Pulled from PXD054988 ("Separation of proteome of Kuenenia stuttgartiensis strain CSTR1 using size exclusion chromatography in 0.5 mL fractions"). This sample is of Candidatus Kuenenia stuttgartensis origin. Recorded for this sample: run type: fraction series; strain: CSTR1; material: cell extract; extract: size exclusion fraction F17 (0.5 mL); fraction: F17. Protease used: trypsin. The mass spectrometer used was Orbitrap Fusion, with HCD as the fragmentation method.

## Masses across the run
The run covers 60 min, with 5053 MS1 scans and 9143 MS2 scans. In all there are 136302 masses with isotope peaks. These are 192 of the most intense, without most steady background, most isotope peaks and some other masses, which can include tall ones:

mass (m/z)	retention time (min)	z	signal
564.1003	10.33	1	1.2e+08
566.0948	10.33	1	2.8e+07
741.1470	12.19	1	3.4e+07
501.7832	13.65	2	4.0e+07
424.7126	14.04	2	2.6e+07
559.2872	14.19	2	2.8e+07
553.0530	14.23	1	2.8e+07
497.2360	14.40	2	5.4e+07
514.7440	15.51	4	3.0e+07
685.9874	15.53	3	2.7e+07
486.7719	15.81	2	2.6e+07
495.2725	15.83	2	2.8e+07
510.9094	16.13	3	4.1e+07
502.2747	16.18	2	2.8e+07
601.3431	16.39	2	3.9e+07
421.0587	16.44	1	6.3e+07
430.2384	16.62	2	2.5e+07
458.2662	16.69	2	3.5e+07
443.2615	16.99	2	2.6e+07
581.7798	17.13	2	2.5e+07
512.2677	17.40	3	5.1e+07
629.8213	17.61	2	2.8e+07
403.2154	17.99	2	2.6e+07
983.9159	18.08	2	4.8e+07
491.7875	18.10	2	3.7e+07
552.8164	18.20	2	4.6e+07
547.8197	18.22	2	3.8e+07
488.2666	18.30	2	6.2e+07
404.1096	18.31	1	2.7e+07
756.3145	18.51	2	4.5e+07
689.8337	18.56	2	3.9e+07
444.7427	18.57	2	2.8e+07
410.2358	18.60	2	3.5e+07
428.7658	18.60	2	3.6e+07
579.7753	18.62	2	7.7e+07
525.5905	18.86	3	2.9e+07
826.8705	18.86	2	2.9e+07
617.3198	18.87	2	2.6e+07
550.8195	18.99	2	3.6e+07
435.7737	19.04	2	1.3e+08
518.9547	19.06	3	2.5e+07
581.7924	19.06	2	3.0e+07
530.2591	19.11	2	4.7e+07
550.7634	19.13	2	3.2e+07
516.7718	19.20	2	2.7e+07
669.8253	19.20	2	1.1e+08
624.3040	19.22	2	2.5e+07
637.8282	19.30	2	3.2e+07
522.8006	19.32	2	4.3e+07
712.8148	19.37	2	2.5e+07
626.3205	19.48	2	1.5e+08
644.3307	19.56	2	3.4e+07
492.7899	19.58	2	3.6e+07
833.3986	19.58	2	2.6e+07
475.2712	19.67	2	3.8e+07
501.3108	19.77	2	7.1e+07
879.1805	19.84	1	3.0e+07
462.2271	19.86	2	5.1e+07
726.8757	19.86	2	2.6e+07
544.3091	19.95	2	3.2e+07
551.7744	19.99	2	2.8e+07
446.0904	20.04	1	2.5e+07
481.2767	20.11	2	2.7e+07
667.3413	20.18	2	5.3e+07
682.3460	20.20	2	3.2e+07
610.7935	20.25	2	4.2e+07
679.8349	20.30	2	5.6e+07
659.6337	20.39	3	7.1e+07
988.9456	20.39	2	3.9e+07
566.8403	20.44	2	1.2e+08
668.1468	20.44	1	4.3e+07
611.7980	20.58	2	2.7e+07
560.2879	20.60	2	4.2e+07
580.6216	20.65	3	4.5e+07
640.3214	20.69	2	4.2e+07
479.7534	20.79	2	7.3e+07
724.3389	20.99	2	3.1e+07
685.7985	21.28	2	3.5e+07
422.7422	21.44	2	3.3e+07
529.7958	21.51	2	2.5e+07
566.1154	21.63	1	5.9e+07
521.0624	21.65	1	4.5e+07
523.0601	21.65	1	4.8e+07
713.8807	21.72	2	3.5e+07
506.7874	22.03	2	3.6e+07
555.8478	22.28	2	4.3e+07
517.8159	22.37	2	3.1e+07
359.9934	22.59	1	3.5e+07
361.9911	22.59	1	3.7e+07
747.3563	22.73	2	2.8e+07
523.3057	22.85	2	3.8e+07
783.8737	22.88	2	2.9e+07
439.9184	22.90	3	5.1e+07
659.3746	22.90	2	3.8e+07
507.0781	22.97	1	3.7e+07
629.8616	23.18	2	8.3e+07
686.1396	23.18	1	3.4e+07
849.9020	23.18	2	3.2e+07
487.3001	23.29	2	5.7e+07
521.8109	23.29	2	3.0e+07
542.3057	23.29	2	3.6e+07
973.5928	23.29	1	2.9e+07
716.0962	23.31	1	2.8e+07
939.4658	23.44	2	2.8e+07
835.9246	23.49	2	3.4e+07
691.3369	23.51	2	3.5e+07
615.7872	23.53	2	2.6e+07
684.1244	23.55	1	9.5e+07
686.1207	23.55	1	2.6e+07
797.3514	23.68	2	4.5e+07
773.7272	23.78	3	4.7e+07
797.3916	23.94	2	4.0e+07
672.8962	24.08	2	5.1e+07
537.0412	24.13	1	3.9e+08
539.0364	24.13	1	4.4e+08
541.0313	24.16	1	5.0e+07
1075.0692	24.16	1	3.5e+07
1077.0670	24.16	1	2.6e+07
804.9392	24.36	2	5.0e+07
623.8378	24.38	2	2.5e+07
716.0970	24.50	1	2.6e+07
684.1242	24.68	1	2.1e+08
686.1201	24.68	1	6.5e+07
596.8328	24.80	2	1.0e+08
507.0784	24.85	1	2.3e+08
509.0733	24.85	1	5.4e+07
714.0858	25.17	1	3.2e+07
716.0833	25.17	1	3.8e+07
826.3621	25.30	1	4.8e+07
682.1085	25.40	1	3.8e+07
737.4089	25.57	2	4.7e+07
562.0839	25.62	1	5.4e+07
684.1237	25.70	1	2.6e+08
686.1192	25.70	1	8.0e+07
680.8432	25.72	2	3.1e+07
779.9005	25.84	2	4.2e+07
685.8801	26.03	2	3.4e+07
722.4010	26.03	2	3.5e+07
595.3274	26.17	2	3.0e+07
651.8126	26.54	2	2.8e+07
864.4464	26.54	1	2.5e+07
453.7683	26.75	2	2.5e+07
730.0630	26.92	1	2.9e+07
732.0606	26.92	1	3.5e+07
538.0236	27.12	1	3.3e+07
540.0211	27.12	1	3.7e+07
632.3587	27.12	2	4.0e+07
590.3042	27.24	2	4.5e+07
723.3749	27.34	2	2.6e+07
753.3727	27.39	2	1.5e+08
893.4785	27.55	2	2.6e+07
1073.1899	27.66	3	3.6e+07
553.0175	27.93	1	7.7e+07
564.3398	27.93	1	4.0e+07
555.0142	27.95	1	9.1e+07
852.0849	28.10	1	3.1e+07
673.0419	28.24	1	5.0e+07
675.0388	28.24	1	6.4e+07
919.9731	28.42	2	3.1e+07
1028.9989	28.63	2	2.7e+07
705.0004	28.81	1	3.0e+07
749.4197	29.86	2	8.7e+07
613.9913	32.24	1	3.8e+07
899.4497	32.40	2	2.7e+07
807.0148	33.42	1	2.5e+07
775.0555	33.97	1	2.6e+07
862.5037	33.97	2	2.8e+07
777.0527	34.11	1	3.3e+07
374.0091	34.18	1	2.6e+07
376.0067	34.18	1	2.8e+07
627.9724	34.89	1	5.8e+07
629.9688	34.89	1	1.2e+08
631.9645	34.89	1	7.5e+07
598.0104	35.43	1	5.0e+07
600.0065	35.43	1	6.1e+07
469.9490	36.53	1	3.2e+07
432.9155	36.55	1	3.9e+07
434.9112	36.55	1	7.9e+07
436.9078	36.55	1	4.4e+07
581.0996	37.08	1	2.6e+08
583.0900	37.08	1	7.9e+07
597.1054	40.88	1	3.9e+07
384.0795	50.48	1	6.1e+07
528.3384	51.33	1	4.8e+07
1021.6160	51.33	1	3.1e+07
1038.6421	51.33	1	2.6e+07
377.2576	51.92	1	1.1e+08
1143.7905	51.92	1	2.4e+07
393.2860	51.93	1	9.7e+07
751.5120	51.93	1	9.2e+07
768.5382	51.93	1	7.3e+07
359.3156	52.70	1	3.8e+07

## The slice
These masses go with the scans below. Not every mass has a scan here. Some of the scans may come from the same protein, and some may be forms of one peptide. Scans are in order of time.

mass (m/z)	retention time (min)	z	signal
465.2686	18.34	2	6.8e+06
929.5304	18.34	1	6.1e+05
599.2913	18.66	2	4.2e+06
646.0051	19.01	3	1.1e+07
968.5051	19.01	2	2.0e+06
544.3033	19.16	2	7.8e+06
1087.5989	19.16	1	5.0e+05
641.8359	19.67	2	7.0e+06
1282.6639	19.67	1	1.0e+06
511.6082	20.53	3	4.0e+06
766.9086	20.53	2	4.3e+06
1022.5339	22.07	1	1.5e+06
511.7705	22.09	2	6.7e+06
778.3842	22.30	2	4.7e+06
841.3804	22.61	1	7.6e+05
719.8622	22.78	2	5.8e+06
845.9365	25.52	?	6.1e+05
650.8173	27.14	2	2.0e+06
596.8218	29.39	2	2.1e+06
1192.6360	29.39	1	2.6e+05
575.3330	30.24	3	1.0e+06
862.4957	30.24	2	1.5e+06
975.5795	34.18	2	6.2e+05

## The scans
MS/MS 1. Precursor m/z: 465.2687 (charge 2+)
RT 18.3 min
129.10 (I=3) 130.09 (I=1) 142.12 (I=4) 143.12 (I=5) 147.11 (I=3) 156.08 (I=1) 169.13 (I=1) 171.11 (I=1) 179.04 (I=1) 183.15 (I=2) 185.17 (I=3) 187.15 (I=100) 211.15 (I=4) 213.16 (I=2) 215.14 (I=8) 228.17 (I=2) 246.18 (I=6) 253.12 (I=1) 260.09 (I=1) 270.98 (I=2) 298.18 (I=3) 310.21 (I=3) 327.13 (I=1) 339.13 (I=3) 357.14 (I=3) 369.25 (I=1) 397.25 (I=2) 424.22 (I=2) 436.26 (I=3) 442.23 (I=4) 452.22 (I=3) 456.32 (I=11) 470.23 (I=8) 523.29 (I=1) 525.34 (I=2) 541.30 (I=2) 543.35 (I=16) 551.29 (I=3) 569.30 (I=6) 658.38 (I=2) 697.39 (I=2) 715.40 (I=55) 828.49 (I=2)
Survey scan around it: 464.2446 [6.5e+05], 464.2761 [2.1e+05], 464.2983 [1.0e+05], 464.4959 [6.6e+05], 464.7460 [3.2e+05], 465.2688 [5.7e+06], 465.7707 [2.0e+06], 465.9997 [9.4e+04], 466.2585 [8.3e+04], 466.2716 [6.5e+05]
Plausible peptides:
1. TIGDSPLVK (prob. 99%)
Annotation: 129.10: y1-H2O, 130.09: y1-NH3, 143.12: internal-IG-CO, 147.11: y1, 171.11: internal-IG, 183.15: internal-PL-CO, 185.17: internal-LV-CO, 187.15: a2, 211.15: internal-PL, 213.16: internal-LV, 215.14: b2, 228.17: y2-H2O, 246.18: y2, 260.09: internal-GDS, 298.18: internal-SPL, 310.21: internal-PLV, 357.14: internal-GDSP, 397.25: internal-SPLV, 456.32: y4, 525.34: y5-H2O, 543.35: y5, 658.38: y6, 697.39: y7-H2O, 715.40: y7, 828.49: y8

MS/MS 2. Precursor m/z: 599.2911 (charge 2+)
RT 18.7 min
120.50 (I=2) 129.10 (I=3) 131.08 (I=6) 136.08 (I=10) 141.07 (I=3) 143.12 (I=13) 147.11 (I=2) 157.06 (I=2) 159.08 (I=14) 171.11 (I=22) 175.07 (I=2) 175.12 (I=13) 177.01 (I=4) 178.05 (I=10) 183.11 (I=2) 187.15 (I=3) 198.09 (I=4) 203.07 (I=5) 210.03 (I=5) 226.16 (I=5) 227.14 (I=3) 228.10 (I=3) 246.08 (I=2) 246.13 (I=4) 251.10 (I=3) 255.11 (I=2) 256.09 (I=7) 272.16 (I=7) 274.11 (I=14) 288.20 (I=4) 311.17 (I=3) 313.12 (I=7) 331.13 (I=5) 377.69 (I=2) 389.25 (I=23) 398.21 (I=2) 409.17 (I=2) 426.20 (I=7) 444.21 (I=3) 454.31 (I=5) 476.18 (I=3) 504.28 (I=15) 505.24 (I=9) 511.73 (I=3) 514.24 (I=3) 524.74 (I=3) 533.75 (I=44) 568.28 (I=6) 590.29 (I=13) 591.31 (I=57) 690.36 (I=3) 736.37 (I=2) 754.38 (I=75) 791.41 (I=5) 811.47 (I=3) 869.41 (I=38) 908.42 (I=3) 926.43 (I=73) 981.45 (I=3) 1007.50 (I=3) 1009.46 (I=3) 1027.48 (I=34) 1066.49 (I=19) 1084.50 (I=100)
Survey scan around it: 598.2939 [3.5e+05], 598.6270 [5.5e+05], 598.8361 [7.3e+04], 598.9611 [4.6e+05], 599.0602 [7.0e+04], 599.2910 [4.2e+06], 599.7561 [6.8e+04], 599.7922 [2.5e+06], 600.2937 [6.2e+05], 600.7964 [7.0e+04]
Plausible peptides:
1. IGTGDYSDTIR (prob. 99%)
Annotation: 131.08: internal-GT-CO, 136.08: immonium Y, 141.07: internal-GT-H2O, 143.12: a2, 159.08: internal-GT, 171.11: b2, 175.07: internal-SD-CO, 175.12: y1, 203.07: internal-SD, 251.10: internal-YS, 256.09: internal-TGD-H2O, 272.16: b3, 274.11: internal-TGD, 288.20: y2, 311.17: b4-H2O, 331.13: internal-GTGD, 377.69: y6²⁺, 389.25: y3, 426.20: b5-H2O, 444.21: b5, 504.28: y4, 505.24: y9-H2O²⁺, 514.24: y9²⁺, 533.75: y10-H2O²⁺, 590.29: prec-H2O²⁺, 591.31: y5, 736.37: y6-H2O, 754.38: y6, 869.41: y7, 908.42: y8-H2O, 926.43: y8, 1009.46: y9-H2O, 1027.48: y9, 1066.49: y10-H2O, 1084.50: y10

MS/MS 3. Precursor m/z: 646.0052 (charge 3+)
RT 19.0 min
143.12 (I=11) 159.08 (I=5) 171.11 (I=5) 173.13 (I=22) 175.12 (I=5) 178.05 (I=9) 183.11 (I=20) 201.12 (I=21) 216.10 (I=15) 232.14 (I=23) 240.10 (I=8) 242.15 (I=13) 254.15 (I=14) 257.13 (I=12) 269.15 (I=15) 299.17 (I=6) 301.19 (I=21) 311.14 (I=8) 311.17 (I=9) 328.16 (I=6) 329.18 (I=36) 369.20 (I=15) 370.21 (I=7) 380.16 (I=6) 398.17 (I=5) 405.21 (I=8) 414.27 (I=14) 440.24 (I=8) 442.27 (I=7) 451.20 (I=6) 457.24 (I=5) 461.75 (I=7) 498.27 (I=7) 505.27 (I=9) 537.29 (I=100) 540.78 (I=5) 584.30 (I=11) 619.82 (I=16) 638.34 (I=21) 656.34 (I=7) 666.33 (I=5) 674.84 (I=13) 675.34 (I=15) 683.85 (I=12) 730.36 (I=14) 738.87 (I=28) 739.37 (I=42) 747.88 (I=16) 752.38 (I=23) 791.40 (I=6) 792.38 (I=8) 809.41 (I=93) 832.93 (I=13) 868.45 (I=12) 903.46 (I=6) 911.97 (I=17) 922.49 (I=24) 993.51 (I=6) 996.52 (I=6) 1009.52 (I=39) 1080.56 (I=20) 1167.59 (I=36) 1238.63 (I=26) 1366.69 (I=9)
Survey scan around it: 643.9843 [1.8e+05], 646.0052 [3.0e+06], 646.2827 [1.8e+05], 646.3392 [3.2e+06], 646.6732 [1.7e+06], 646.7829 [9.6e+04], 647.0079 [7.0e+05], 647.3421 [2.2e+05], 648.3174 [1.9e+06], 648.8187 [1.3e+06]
Plausible peptides:
1. ISAGIQQASASLGNTPAHGR (prob. 99%)
Annotation: 143.12: internal-GI-CO, 159.08: internal-SA, 171.11: internal-GI, 173.13: a2, 175.12: y1, 183.11: b2-H2O, 201.12: b2, 216.10: internal-NT, 232.14: y2, 242.15: internal-IQ, 254.15: b3-H2O, 257.13: internal-QQ, 269.15: y5²⁺, 299.17: internal-GIQ, 301.19: a4, 311.17: b4-H2O, 328.16: internal-QQA, 329.18: b4, 369.20: y3, 370.21: internal-IQQ, 405.21: y8²⁺, 414.27: a5, 440.24: y4, 442.27: b5, 461.75: y9²⁺, 505.27: y10²⁺, 537.29: y5, 540.78: y11²⁺, 584.30: y12²⁺, 619.82: y13²⁺, 638.34: y6, 674.84: y14-H2O²⁺, 675.34: y14-NH3²⁺, 683.85: y14²⁺, 738.87: y15-H2O²⁺, 739.37: y15-NH3²⁺, 747.88: y15²⁺, 752.38: y7, 791.40: y8-H2O, 792.38: y8-NH3, 809.41: y8, 832.93: y17²⁺, 868.45: y18²⁺, 903.46: y19-NH3²⁺, 911.97: y19²⁺, 922.49: y9, 996.52: b11-H2O, 1009.52: y10, 1080.56: y11, 1167.59: y12, 1238.63: y13, 1366.69: y14

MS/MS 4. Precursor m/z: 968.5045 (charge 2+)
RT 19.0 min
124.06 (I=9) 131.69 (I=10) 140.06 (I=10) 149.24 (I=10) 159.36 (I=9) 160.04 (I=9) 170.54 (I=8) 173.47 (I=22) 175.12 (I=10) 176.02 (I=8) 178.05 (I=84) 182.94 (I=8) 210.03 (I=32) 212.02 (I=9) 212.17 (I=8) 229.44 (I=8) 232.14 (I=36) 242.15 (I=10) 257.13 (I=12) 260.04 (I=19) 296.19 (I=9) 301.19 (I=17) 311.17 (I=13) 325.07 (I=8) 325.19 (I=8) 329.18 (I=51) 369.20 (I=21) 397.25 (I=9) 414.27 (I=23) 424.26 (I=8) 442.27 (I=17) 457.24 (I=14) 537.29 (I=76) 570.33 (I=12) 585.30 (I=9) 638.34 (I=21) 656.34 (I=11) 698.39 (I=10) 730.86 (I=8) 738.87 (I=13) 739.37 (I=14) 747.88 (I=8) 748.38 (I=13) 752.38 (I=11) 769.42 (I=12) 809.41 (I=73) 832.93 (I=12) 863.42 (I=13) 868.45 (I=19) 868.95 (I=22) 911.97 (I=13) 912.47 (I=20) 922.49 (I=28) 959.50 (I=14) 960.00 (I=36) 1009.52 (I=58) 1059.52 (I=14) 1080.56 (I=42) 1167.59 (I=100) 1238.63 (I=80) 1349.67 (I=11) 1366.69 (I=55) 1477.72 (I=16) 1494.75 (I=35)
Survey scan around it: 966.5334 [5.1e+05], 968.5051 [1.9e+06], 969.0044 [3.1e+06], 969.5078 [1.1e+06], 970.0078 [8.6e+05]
The same neutral mass as scan 3, at another charge and at about the same time. Recurring here: scan 3's y11, y12, y13, y14, y15²⁺, y17²⁺, y18²⁺ and y19²⁺.
Plausible peptides:
1. ISAGIQQASASLGNTPAHGR (prob. 99%)
Annotation: 175.12: y1, 232.14: y2, 242.15: internal-IQ, 257.13: internal-QQ, 301.19: a4, 311.17: b4-H2O, 329.18: b4, 369.20: y3, 414.27: a5, 424.26: b5-H2O, 442.27: b5, 537.29: y5, 570.33: b6, 638.34: y6, 698.39: b7, 738.87: y15-H2O²⁺, 739.37: y15-NH3²⁺, 747.88: y15²⁺, 748.38: y15²⁺ iso1, 752.38: y7, 769.42: b8, 809.41: y8, 832.93: y17²⁺, 868.45: y18²⁺, 868.95: y18²⁺ iso1, 911.97: y19²⁺, 912.47: y19²⁺ iso1, 922.49: y9, 959.50: prec-H2O²⁺, 960.00: prec-NH3²⁺, 1009.52: y10, 1080.56: y11, 1167.59: y12, 1238.63: y13, 1349.67: y14-NH3, 1366.69: y14, 1477.72: y15-NH3, 1494.75: y15

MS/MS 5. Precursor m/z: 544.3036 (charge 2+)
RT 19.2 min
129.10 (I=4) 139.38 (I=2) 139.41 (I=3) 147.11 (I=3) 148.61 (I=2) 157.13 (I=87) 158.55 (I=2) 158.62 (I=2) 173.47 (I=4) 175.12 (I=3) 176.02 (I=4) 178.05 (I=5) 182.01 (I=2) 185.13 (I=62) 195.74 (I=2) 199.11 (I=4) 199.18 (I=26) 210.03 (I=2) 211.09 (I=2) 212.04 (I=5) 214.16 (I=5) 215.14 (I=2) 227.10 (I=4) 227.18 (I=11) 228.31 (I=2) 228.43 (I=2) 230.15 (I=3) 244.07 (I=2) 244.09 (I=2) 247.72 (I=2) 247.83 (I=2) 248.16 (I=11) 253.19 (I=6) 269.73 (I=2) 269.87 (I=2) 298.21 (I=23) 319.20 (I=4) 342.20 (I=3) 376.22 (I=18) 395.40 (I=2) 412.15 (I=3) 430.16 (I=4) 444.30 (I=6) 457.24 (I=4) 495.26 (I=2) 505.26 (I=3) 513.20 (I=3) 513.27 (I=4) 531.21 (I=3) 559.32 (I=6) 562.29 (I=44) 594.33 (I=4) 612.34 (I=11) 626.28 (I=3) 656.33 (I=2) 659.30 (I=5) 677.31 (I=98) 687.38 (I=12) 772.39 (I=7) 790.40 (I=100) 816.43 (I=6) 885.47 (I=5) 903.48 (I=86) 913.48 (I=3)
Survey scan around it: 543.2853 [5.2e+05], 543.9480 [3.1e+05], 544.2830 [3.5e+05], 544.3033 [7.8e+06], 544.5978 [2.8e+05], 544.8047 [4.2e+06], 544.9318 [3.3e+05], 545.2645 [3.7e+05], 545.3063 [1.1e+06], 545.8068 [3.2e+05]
Plausible peptides:
1. AIILDGEGATK (prob. 99%)
Annotation: 129.10: y1-H2O, 147.11: y1, 157.13: a2, 185.13: b2, 199.18: internal-II-CO, 227.18: internal-II, 230.15: y2-H2O, 244.09: internal-GEG, 248.16: y2, 298.21: b3, 319.20: y3, 342.20: internal-ILD, 376.22: y4, 505.26: y5, 562.29: y6, 659.30: y7-H2O, 677.31: y7, 772.39: y8-H2O, 790.40: y8, 885.47: y9-H2O, 903.48: y9

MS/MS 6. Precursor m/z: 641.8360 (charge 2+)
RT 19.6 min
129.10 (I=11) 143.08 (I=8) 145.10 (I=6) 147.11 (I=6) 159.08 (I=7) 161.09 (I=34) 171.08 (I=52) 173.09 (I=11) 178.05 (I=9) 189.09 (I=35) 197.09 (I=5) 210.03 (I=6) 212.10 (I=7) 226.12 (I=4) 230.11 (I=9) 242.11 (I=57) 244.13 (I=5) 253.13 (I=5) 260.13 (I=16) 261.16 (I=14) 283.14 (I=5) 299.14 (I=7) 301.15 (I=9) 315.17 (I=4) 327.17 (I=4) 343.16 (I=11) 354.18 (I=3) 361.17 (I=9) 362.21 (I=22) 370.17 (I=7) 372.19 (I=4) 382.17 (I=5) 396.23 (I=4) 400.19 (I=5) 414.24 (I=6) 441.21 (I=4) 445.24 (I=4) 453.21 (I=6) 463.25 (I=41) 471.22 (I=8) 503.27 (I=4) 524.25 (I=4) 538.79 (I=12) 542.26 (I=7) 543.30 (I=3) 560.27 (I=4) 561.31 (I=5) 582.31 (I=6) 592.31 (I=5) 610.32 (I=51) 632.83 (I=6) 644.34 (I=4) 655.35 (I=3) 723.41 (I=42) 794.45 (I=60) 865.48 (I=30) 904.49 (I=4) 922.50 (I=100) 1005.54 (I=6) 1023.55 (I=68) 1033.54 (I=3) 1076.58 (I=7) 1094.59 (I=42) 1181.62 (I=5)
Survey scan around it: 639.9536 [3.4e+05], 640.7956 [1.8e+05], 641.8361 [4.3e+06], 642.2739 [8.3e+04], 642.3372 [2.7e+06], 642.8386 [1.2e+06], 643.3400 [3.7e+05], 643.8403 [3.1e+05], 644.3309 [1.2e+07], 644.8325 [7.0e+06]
Plausible peptides:
1. TSATGAALFTTNK (prob. 99%)
Annotation: 129.10: y1-H2O, 143.08: internal-AA, 145.10: internal-AT-CO, 147.11: y1, 159.08: internal-SA, 161.09: a2, 171.08: b2-H2O, 173.09: internal-AT, 189.09: b2, 212.10: internal-ATG-H2O, 230.11: internal-ATG, 242.11: b3-H2O, 244.13: y2-NH3, 260.13: b3, 261.16: y2, 301.15: internal-ATGA, 343.16: b4-H2O, 361.17: b4, 362.21: y3, 400.19: b5-H2O, 445.24: y4-H2O, 463.25: y4, 471.22: b6-H2O, 503.27: y10-H2O²⁺, 538.79: y11-H2O²⁺, 542.26: b7-H2O, 560.27: b7, 582.31: y12-H2O²⁺, 592.31: y5-H2O, 610.32: y5, 632.83: prec-H2O²⁺, 655.35: b8-H2O, 723.41: y6, 794.45: y7, 865.48: y8, 904.49: y9-H2O, 922.50: y9, 1005.54: y10-H2O, 1023.55: y10, 1076.58: y11-H2O, 1094.59: y11, 1181.62: y12

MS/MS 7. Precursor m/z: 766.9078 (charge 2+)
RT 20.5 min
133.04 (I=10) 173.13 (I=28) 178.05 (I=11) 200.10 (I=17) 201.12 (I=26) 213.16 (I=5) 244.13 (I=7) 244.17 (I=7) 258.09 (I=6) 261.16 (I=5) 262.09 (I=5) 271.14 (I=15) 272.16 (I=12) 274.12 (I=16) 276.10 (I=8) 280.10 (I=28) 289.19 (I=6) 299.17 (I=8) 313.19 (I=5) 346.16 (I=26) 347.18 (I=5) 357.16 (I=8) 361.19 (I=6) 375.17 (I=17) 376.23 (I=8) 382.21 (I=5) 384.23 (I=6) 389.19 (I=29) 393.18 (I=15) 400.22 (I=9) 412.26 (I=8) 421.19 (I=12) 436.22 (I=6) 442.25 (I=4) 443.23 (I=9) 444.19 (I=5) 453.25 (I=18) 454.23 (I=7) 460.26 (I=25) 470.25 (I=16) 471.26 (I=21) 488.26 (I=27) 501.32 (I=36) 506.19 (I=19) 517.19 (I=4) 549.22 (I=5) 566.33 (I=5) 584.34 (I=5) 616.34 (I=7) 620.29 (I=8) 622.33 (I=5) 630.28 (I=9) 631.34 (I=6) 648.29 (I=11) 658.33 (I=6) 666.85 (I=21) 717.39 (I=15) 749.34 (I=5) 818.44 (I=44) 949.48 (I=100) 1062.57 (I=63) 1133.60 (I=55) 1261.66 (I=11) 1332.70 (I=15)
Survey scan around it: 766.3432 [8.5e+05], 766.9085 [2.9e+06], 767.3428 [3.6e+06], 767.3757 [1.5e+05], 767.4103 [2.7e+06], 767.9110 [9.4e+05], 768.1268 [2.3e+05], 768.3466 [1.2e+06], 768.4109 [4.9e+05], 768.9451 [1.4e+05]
Plausible peptides:
1. SIAQAIMTTDTRPK (prob. 99%)
Annotation: 173.13: a2, 200.10: internal-AQ, 201.12: b2, 244.17: y2, 271.14: internal-AQA, 272.16: b3, 313.19: internal-IAQ, 382.21: b4-H2O, 384.23: internal-IAQA, 400.22: b4, 453.25: b5-H2O, 454.23: b5-NH3, 471.26: b5, 501.32: y4, 566.33: b6-H2O, 584.34: b6, 616.34: y5, 622.33: y11-H2O²⁺, 631.34: y11²⁺, 666.85: y12²⁺, 717.39: y6, 818.44: y7, 949.48: y8, 1062.57: y9, 1133.60: y10, 1261.66: y11, 1332.70: y12

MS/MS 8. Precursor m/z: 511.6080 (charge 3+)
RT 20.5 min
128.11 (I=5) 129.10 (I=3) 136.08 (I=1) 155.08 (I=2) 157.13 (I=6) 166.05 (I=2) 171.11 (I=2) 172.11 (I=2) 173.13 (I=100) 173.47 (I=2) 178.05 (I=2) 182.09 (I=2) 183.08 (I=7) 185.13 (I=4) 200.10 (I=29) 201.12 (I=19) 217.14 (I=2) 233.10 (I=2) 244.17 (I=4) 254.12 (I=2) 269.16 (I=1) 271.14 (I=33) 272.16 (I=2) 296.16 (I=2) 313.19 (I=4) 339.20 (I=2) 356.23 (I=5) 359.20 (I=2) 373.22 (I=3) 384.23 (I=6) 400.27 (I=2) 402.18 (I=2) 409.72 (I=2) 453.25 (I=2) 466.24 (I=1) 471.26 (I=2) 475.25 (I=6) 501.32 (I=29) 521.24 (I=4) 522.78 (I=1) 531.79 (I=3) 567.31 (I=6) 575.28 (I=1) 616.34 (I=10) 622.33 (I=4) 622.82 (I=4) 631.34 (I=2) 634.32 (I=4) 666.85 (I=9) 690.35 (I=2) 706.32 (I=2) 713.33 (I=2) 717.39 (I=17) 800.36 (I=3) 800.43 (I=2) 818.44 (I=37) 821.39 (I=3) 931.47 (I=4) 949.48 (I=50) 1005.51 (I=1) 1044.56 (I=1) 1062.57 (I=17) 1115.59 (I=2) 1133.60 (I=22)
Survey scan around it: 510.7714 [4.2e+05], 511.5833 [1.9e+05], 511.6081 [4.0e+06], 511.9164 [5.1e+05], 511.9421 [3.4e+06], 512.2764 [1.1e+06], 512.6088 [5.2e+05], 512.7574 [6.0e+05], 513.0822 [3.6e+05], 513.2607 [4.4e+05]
The same neutral mass as scan 7, at another charge and at about the same time. Shared peaks include scan 7's y5, y6, y7, y8, y9, y10, y11²⁺ and y12²⁺.
Plausible peptides:
1. SIAQAIMTTDTRPK (prob. 99%)
Annotation: 129.10: y1-H2O, 157.13: internal-IA-CO, 172.11: internal-AQ-CO, 173.13: a2, 185.13: internal-IA, 200.10: internal-AQ, 201.12: b2, 233.10: internal-MT, 244.17: y2, 271.14: internal-AQA, 272.16: b3, 313.19: internal-IAQ, 359.20: y6²⁺, 384.23: internal-IAQA, 400.27: y3, 409.72: y7²⁺, 453.25: b5-H2O, 466.24: y8-H2O²⁺, 471.26: b5, 475.25: y8²⁺, 501.32: y4, 522.78: y9-H2O²⁺, 531.79: y9²⁺, 567.31: y10²⁺, 616.34: y5, 622.33: y11-H2O²⁺, 622.82: y11-NH3²⁺, 631.34: y11²⁺, 666.85: y12²⁺, 717.39: y6, 800.43: y7-H2O, 818.44: y7, 931.47: y8-H2O, 949.48: y8, 1044.56: y9-H2O, 1062.57: y9, 1115.59: y10-H2O, 1133.60: y10

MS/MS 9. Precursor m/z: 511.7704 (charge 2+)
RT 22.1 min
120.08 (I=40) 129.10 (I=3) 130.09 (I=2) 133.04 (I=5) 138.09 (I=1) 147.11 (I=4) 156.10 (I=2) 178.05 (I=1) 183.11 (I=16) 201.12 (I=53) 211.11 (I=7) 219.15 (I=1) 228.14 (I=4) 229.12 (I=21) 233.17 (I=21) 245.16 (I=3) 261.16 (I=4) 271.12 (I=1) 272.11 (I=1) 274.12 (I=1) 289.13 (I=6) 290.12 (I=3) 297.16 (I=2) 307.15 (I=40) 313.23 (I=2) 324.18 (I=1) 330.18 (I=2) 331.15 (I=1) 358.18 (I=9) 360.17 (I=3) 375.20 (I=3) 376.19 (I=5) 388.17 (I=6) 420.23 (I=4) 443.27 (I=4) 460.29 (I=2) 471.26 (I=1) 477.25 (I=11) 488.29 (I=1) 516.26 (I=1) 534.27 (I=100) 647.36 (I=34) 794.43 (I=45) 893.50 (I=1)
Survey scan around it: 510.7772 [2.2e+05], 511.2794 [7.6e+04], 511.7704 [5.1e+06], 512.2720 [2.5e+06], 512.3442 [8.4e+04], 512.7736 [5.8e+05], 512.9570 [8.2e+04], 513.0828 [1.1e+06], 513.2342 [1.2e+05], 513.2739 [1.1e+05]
Plausible peptides:
1. EVFIGGIC(+57.02)K (prob. 99%)
Annotation: 120.08: immonium F, 129.10: y1-H2O, 130.09: y1-NH3, 133.04: immonium C(cam), 147.11: y1, 201.12: a2, 211.11: b2-H2O, 228.14: internal-IGG, 229.12: b2, 233.17: internal-FI-CO, 261.16: internal-FI, 274.12: internal-IC(+57.02), 289.13: y2-H2O, 290.12: y2-NH3, 307.15: y2, 324.18: y6²⁺, 331.15: internal-GIC(+57.02), 358.18: b3-H2O, 375.20: internal-FIGG, 376.19: b3, 388.17: internal-GGIC(+57.02), 420.23: y3, 471.26: b4-H2O, 477.25: y4, 534.27: y5, 647.36: y6, 794.43: y7, 893.50: y8

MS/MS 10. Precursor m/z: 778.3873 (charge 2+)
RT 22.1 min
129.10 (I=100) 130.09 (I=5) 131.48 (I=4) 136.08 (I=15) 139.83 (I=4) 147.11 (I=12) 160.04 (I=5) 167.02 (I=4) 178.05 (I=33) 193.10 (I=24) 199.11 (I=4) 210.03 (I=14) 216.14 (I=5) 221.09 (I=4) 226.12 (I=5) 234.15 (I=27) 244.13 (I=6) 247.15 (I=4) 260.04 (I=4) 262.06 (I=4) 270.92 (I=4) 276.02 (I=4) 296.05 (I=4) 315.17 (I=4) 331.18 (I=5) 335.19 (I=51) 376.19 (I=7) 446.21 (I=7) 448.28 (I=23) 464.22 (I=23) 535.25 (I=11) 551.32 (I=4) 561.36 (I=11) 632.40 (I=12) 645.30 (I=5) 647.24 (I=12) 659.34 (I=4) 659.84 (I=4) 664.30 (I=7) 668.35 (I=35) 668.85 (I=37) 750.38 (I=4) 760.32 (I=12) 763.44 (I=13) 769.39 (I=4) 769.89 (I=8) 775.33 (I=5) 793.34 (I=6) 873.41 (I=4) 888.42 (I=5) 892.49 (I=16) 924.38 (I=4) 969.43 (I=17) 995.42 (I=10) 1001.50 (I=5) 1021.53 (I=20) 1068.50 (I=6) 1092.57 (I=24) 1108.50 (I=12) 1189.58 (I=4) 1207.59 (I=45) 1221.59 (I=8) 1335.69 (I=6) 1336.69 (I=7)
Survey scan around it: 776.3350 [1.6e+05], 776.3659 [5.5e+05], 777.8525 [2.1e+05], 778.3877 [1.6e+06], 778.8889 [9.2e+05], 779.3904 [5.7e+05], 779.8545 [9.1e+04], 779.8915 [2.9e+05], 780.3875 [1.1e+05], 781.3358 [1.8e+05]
Plausible peptides:
1. GYKDAEEMALITSK (prob. 99%)
Annotation: 129.10: y1-H2O, 130.09: y1-NH3, 136.08: immonium Y, 147.11: y1, 193.10: a2, 216.14: y2-H2O, 221.09: b2, 234.15: y2, 244.13: internal-KD, 315.17: internal-KDA, 331.18: b3-H2O, 335.19: y3, 446.21: b4-H2O, 448.28: y4, 464.22: b4, 535.25: b5, 561.36: y5, 632.40: y6, 659.34: y12-H2O²⁺, 659.84: y12-NH3²⁺, 664.30: b6, 668.35: y12²⁺, 668.85: y12²⁺ iso1, 763.44: y7, 769.39: prec-H2O²⁺, 775.33: b7-H2O, 793.34: b7, 892.49: y8, 924.38: b8, 995.42: b9, 1021.53: y9, 1092.57: y10, 1108.50: b10, 1189.58: y11-H2O, 1207.59: y11, 1221.59: b11, 1335.69: y12, 1336.69: y12 iso1

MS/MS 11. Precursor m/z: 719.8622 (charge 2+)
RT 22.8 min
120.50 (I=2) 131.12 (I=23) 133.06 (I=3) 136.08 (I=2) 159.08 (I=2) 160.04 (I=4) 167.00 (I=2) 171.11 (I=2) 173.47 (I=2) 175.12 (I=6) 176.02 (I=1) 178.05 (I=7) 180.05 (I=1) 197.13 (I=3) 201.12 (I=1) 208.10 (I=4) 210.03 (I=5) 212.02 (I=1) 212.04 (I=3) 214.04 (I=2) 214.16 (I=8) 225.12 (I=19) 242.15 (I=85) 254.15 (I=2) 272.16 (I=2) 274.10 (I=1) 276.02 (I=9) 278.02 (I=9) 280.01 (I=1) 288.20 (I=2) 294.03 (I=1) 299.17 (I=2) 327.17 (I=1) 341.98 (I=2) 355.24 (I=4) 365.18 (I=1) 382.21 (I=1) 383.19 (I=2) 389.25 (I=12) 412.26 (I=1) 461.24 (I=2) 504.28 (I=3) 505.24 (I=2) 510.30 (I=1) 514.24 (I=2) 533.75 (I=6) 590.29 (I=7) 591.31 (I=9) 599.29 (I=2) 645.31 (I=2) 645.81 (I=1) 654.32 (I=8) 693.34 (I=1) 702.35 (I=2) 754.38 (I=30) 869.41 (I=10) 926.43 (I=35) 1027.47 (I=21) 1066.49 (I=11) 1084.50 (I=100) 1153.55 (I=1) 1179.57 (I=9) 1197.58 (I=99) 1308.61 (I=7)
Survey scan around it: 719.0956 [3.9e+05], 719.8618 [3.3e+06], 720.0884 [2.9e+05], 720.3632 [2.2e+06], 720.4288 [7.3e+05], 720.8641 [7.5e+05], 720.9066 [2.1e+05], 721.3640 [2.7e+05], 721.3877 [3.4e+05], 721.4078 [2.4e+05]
Against scan 2, the neutral mass is about 241.14 Da heavier. The peaks in common include that scan's y4, y5, y6, y7, y8, y9, y9²⁺ and y10. Moved by the same mass: scan 2's b2 to 412.26 (b4 here).
Plausible peptides:
1. LQIGTGDYSDTIR (prob. 99%)
Annotation: 136.08: immonium Y, 159.08: internal-GT, 171.11: internal-IG, 175.12: y1, 214.16: a2, 225.12: b2-NH3, 242.15: b2, 254.15: internal-IGT-H2O, 272.16: internal-IGT, 274.10: internal-TGD, 288.20: y2, 299.17: internal-QIG, 355.24: b3, 389.25: y3, 412.26: b4, 504.28: y4, 505.24: y9-H2O²⁺, 514.24: y9²⁺, 533.75: y10-H2O²⁺, 590.29: y11-H2O²⁺, 591.31: y5, 599.29: y11²⁺, 654.32: y12-H2O²⁺, 754.38: y6, 869.41: y7, 926.43: y8, 1027.47: y9, 1066.49: y10-H2O, 1084.50: y10, 1179.57: y11-H2O, 1197.58: y11, 1308.61: y12-NH3

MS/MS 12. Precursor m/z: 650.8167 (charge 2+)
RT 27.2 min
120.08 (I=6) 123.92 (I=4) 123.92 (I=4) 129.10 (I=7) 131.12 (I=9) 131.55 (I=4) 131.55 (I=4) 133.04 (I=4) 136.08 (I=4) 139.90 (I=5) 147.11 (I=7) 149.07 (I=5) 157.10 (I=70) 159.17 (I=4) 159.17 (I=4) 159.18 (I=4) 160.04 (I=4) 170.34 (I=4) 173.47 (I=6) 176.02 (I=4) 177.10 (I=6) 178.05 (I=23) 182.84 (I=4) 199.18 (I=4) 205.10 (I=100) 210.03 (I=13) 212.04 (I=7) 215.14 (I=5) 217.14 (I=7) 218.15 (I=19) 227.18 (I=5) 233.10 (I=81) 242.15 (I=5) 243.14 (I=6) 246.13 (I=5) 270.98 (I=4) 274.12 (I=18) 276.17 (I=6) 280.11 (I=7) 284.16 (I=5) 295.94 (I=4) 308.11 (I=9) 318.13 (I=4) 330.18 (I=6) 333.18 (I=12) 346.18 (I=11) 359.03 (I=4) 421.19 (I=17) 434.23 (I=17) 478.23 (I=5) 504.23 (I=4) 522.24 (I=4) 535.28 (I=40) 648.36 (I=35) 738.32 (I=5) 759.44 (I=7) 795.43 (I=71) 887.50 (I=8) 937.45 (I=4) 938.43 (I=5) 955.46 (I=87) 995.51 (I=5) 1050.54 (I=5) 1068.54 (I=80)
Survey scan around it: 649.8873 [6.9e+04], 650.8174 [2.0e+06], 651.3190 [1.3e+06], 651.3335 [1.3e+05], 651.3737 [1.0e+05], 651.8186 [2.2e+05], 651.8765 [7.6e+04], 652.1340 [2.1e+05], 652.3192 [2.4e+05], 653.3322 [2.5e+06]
Plausible peptides:
1. TMLC(+57.02)FLTTDAK (prob. 99%)
Annotation: 120.08: immonium F, 129.10: y1-H2O, 133.04: immonium C(cam), 147.11: y1, 205.10: a2, 215.14: internal-LT, 218.15: y2, 233.10: b2, 246.13: internal-LC(+57.02)-CO, 274.12: internal-LC(+57.02), 280.11: internal-C(+57.02)F-CO, 308.11: internal-C(+57.02)F, 318.13: internal-TTD, 333.18: y3, 346.18: b3, 421.19: internal-LC(+57.02)F, 434.23: y4, 478.23: y8²⁺, 522.24: internal-C(+57.02)FLT, 535.28: y5, 648.36: y6, 795.43: y7, 937.45: y8-H2O, 938.43: y8-NH3, 955.46: y8, 1050.54: y9-H2O, 1068.54: y9

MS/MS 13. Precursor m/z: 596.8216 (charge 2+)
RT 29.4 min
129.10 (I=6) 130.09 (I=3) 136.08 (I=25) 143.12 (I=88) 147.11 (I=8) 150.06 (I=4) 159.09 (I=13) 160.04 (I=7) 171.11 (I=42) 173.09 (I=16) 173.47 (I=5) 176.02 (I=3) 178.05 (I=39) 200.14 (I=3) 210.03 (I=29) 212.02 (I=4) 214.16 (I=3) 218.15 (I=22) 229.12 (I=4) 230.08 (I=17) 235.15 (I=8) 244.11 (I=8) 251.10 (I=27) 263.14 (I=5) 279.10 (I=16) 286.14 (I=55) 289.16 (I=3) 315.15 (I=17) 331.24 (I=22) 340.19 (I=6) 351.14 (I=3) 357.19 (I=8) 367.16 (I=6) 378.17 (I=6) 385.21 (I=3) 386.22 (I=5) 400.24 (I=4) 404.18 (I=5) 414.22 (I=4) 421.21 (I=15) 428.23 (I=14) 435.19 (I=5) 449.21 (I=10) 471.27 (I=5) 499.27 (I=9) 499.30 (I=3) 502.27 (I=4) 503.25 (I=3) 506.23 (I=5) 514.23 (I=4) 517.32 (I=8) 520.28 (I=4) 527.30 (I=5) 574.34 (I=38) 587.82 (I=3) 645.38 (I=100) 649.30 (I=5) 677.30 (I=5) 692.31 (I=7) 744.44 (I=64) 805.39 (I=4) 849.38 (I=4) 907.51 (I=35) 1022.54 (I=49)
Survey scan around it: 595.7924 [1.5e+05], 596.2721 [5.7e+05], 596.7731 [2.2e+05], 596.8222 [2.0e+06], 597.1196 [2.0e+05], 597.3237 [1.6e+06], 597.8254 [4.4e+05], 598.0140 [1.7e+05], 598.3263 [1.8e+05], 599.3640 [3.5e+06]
Plausible peptides:
1. GLDYVAGWLAK (prob. 99%)
Annotation: 129.10: y1-H2O, 130.09: y1-NH3, 136.08: immonium Y, 143.12: a2, 147.11: y1, 159.09: immonium W, 171.11: b2, 200.14: y2-H2O, 218.15: y2, 229.12: internal-LD, 235.15: internal-YV-CO, 244.11: internal-GW, 251.10: internal-DY-CO, 263.14: internal-YV, 279.10: internal-DY, 286.14: b3, 315.15: internal-AGW, 331.24: y3, 357.19: internal-GWL, 378.17: internal-DYV, 414.22: internal-VAGW, 421.21: a4, 428.23: internal-AGWL, 449.21: b4, 499.30: y4-H2O, 517.32: y4, 574.34: y5, 587.82: prec-H2O²⁺, 645.38: y6, 744.44: y7, 907.51: y8, 1022.54: y9

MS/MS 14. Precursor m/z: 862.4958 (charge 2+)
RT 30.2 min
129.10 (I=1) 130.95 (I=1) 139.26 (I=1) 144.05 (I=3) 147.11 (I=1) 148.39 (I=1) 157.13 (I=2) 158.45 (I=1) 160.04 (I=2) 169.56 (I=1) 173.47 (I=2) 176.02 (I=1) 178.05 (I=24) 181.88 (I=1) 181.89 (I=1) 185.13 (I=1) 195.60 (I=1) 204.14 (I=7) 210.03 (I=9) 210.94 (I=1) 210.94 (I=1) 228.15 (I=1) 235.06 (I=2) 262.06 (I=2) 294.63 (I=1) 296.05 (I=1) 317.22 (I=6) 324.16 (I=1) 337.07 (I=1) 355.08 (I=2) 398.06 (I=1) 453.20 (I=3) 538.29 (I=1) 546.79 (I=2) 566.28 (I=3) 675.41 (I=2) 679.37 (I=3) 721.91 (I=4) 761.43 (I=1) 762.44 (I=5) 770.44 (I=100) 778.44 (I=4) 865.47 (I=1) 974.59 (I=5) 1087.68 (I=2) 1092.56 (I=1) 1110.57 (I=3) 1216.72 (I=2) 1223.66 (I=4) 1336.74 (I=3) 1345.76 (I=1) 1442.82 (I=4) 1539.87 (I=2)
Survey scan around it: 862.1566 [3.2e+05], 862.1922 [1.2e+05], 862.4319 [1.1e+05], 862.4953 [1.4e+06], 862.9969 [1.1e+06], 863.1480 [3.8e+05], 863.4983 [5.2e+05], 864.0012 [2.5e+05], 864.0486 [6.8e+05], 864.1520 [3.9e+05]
Plausible peptides:
1. AIPPEEILVSSTGIIGK (prob. 99%)
Annotation: 129.10: y1-H2O, 147.11: y1, 157.13: a2, 185.13: b2, 204.14: y2, 317.22: y3, 324.16: internal-PPE, 453.20: internal-PPEE, 566.28: internal-PPEEI, 675.41: y7, 679.37: internal-PPEEIL, 721.91: y14²⁺, 761.43: y15-H2O²⁺, 762.44: y8, 770.44: y15²⁺, 974.59: y10, 1087.68: y11, 1216.72: y12, 1345.76: y13, 1442.82: y14, 1539.87: y15

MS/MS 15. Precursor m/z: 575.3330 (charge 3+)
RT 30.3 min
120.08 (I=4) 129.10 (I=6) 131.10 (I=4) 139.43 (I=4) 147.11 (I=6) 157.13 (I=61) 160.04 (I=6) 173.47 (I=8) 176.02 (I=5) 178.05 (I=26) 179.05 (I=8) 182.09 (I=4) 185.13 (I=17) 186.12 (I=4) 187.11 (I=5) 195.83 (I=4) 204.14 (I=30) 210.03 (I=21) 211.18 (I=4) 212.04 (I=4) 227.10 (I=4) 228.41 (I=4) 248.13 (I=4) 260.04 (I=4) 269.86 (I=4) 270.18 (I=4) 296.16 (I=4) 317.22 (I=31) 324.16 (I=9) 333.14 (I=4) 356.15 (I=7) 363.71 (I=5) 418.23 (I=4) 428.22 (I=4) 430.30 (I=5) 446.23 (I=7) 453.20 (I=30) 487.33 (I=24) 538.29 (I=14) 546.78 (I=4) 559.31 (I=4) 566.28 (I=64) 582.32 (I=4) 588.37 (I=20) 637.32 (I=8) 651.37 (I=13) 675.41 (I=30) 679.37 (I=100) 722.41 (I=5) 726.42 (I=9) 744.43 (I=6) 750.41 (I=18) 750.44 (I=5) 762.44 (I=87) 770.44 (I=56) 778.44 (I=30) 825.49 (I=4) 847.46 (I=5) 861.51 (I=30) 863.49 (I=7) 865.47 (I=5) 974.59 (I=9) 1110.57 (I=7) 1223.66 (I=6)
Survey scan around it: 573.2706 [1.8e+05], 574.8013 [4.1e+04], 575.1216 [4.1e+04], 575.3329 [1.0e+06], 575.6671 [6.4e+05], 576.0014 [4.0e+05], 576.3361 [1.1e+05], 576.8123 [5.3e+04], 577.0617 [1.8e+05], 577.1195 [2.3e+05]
Same neutral mass as scan 14, in a different charge state and at about the same time. The peaks in common include that scan's b2, y1, y2, y3, y7, y8, y10 and y15²⁺.
Plausible peptides:
1. AIPPEEILVSSTGIIGK (prob. 99%)
Annotation: 129.10: y1-H2O, 147.11: y1, 157.13: a2, 185.13: b2, 186.12: y2-H2O, 187.11: y2-NH3, 204.14: y2, 227.10: internal-PE, 317.22: y3, 324.16: internal-PPE, 333.14: internal-SSTG, 356.15: internal-PEE, 430.30: y4, 453.20: internal-PPEE, 487.33: y5, 566.28: internal-PPEEI, 582.32: internal-PEEIL, 588.37: y6, 637.32: b6, 675.41: y7, 679.37: internal-PPEEIL, 722.41: a7, 744.43: y8-H2O, 750.41: b7, 762.44: y8, 770.44: y15²⁺, 861.51: y9, 863.49: b8, 974.59: y10

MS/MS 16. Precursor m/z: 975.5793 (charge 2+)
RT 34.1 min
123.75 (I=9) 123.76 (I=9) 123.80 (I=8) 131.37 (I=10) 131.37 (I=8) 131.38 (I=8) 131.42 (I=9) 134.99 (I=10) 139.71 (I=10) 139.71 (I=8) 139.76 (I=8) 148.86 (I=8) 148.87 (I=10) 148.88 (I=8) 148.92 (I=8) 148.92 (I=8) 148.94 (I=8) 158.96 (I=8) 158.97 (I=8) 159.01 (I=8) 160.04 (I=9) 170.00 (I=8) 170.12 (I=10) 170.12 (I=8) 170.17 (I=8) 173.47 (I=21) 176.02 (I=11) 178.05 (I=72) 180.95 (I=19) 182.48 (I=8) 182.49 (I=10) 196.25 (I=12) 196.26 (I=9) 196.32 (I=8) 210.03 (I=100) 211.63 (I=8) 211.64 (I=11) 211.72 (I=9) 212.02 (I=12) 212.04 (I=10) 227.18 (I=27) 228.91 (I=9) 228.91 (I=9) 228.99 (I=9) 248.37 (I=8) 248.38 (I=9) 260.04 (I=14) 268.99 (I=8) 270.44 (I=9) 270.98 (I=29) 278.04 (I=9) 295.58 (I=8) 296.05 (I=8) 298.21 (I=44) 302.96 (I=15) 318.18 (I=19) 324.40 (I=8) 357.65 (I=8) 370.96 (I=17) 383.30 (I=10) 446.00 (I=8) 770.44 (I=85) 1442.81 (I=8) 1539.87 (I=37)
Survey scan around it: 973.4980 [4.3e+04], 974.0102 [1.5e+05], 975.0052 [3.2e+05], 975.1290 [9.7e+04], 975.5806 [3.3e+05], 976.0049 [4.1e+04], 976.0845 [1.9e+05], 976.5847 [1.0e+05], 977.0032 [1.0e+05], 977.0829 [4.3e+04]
Plausible peptides:
1. LLAIPPEEILVSSTGIIGK (prob. 45%)
2. anything else (prob. 55%)
Annotation: 227.18: b2, 298.21: b3, 770.44: y15²⁺, 1442.81: y14, 1539.87: y15

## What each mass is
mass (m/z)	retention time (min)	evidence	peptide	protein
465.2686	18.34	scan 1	TIGDSPLVK	argJ
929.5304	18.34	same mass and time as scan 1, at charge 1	TIGDSPLVK	argJ
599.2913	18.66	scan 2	IGTGDYSDTIR	argJ
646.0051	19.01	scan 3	ISAGIQQASASLGNTPAHGR	argJ
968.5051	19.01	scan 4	ISAGIQQASASLGNTPAHGR	argJ
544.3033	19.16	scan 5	AIILDGEGATK	argJ
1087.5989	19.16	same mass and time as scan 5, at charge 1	AIILDGEGATK	argJ
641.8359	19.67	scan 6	TSATGAALFTTNK	argJ
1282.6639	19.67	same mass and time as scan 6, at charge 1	TSATGAALFTTNK	argJ
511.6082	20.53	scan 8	SIAQAIMTTDTRPK	argJ
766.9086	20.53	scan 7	SIAQAIMTTDTRPK	argJ
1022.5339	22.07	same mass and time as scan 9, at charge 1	EVFIGGIC(+57.02)K	argJ
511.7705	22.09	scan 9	EVFIGGIC(+57.02)K	argJ
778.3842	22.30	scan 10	GYKDAEEMALITSK	argJ
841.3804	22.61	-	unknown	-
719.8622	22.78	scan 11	LQIGTGDYSDTIR	argJ
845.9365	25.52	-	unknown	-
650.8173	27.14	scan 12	TMLC(+57.02)FLTTDAK	argJ
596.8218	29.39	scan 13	GLDYVAGWLAK	argJ
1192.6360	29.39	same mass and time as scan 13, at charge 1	GLDYVAGWLAK	argJ
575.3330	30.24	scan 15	AIPPEEILVSSTGIIGK	argJ
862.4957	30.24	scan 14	AIPPEEILVSSTGIIGK	argJ
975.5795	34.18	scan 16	LLAIPPEEILVSSTGIIGK (only a guess)	argJ, if the peptide is right

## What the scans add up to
- Scans 1, 2, 3, 4, 5, 6, 7, 8, 9, 10, 11, 12, 13, 14 and 15: 12 peptides of Arginine biosynthesis bifunctional protein ArgJ (argJ, Q1PZS8, Kuenenia stuttgartiensis). These scans cover residues 48-60, 96-109, 112-128, 135-168, 180-188, 199-209, 267-288, 309-317 and 382-394 of its 411 residues. Scan 16 may belong here too.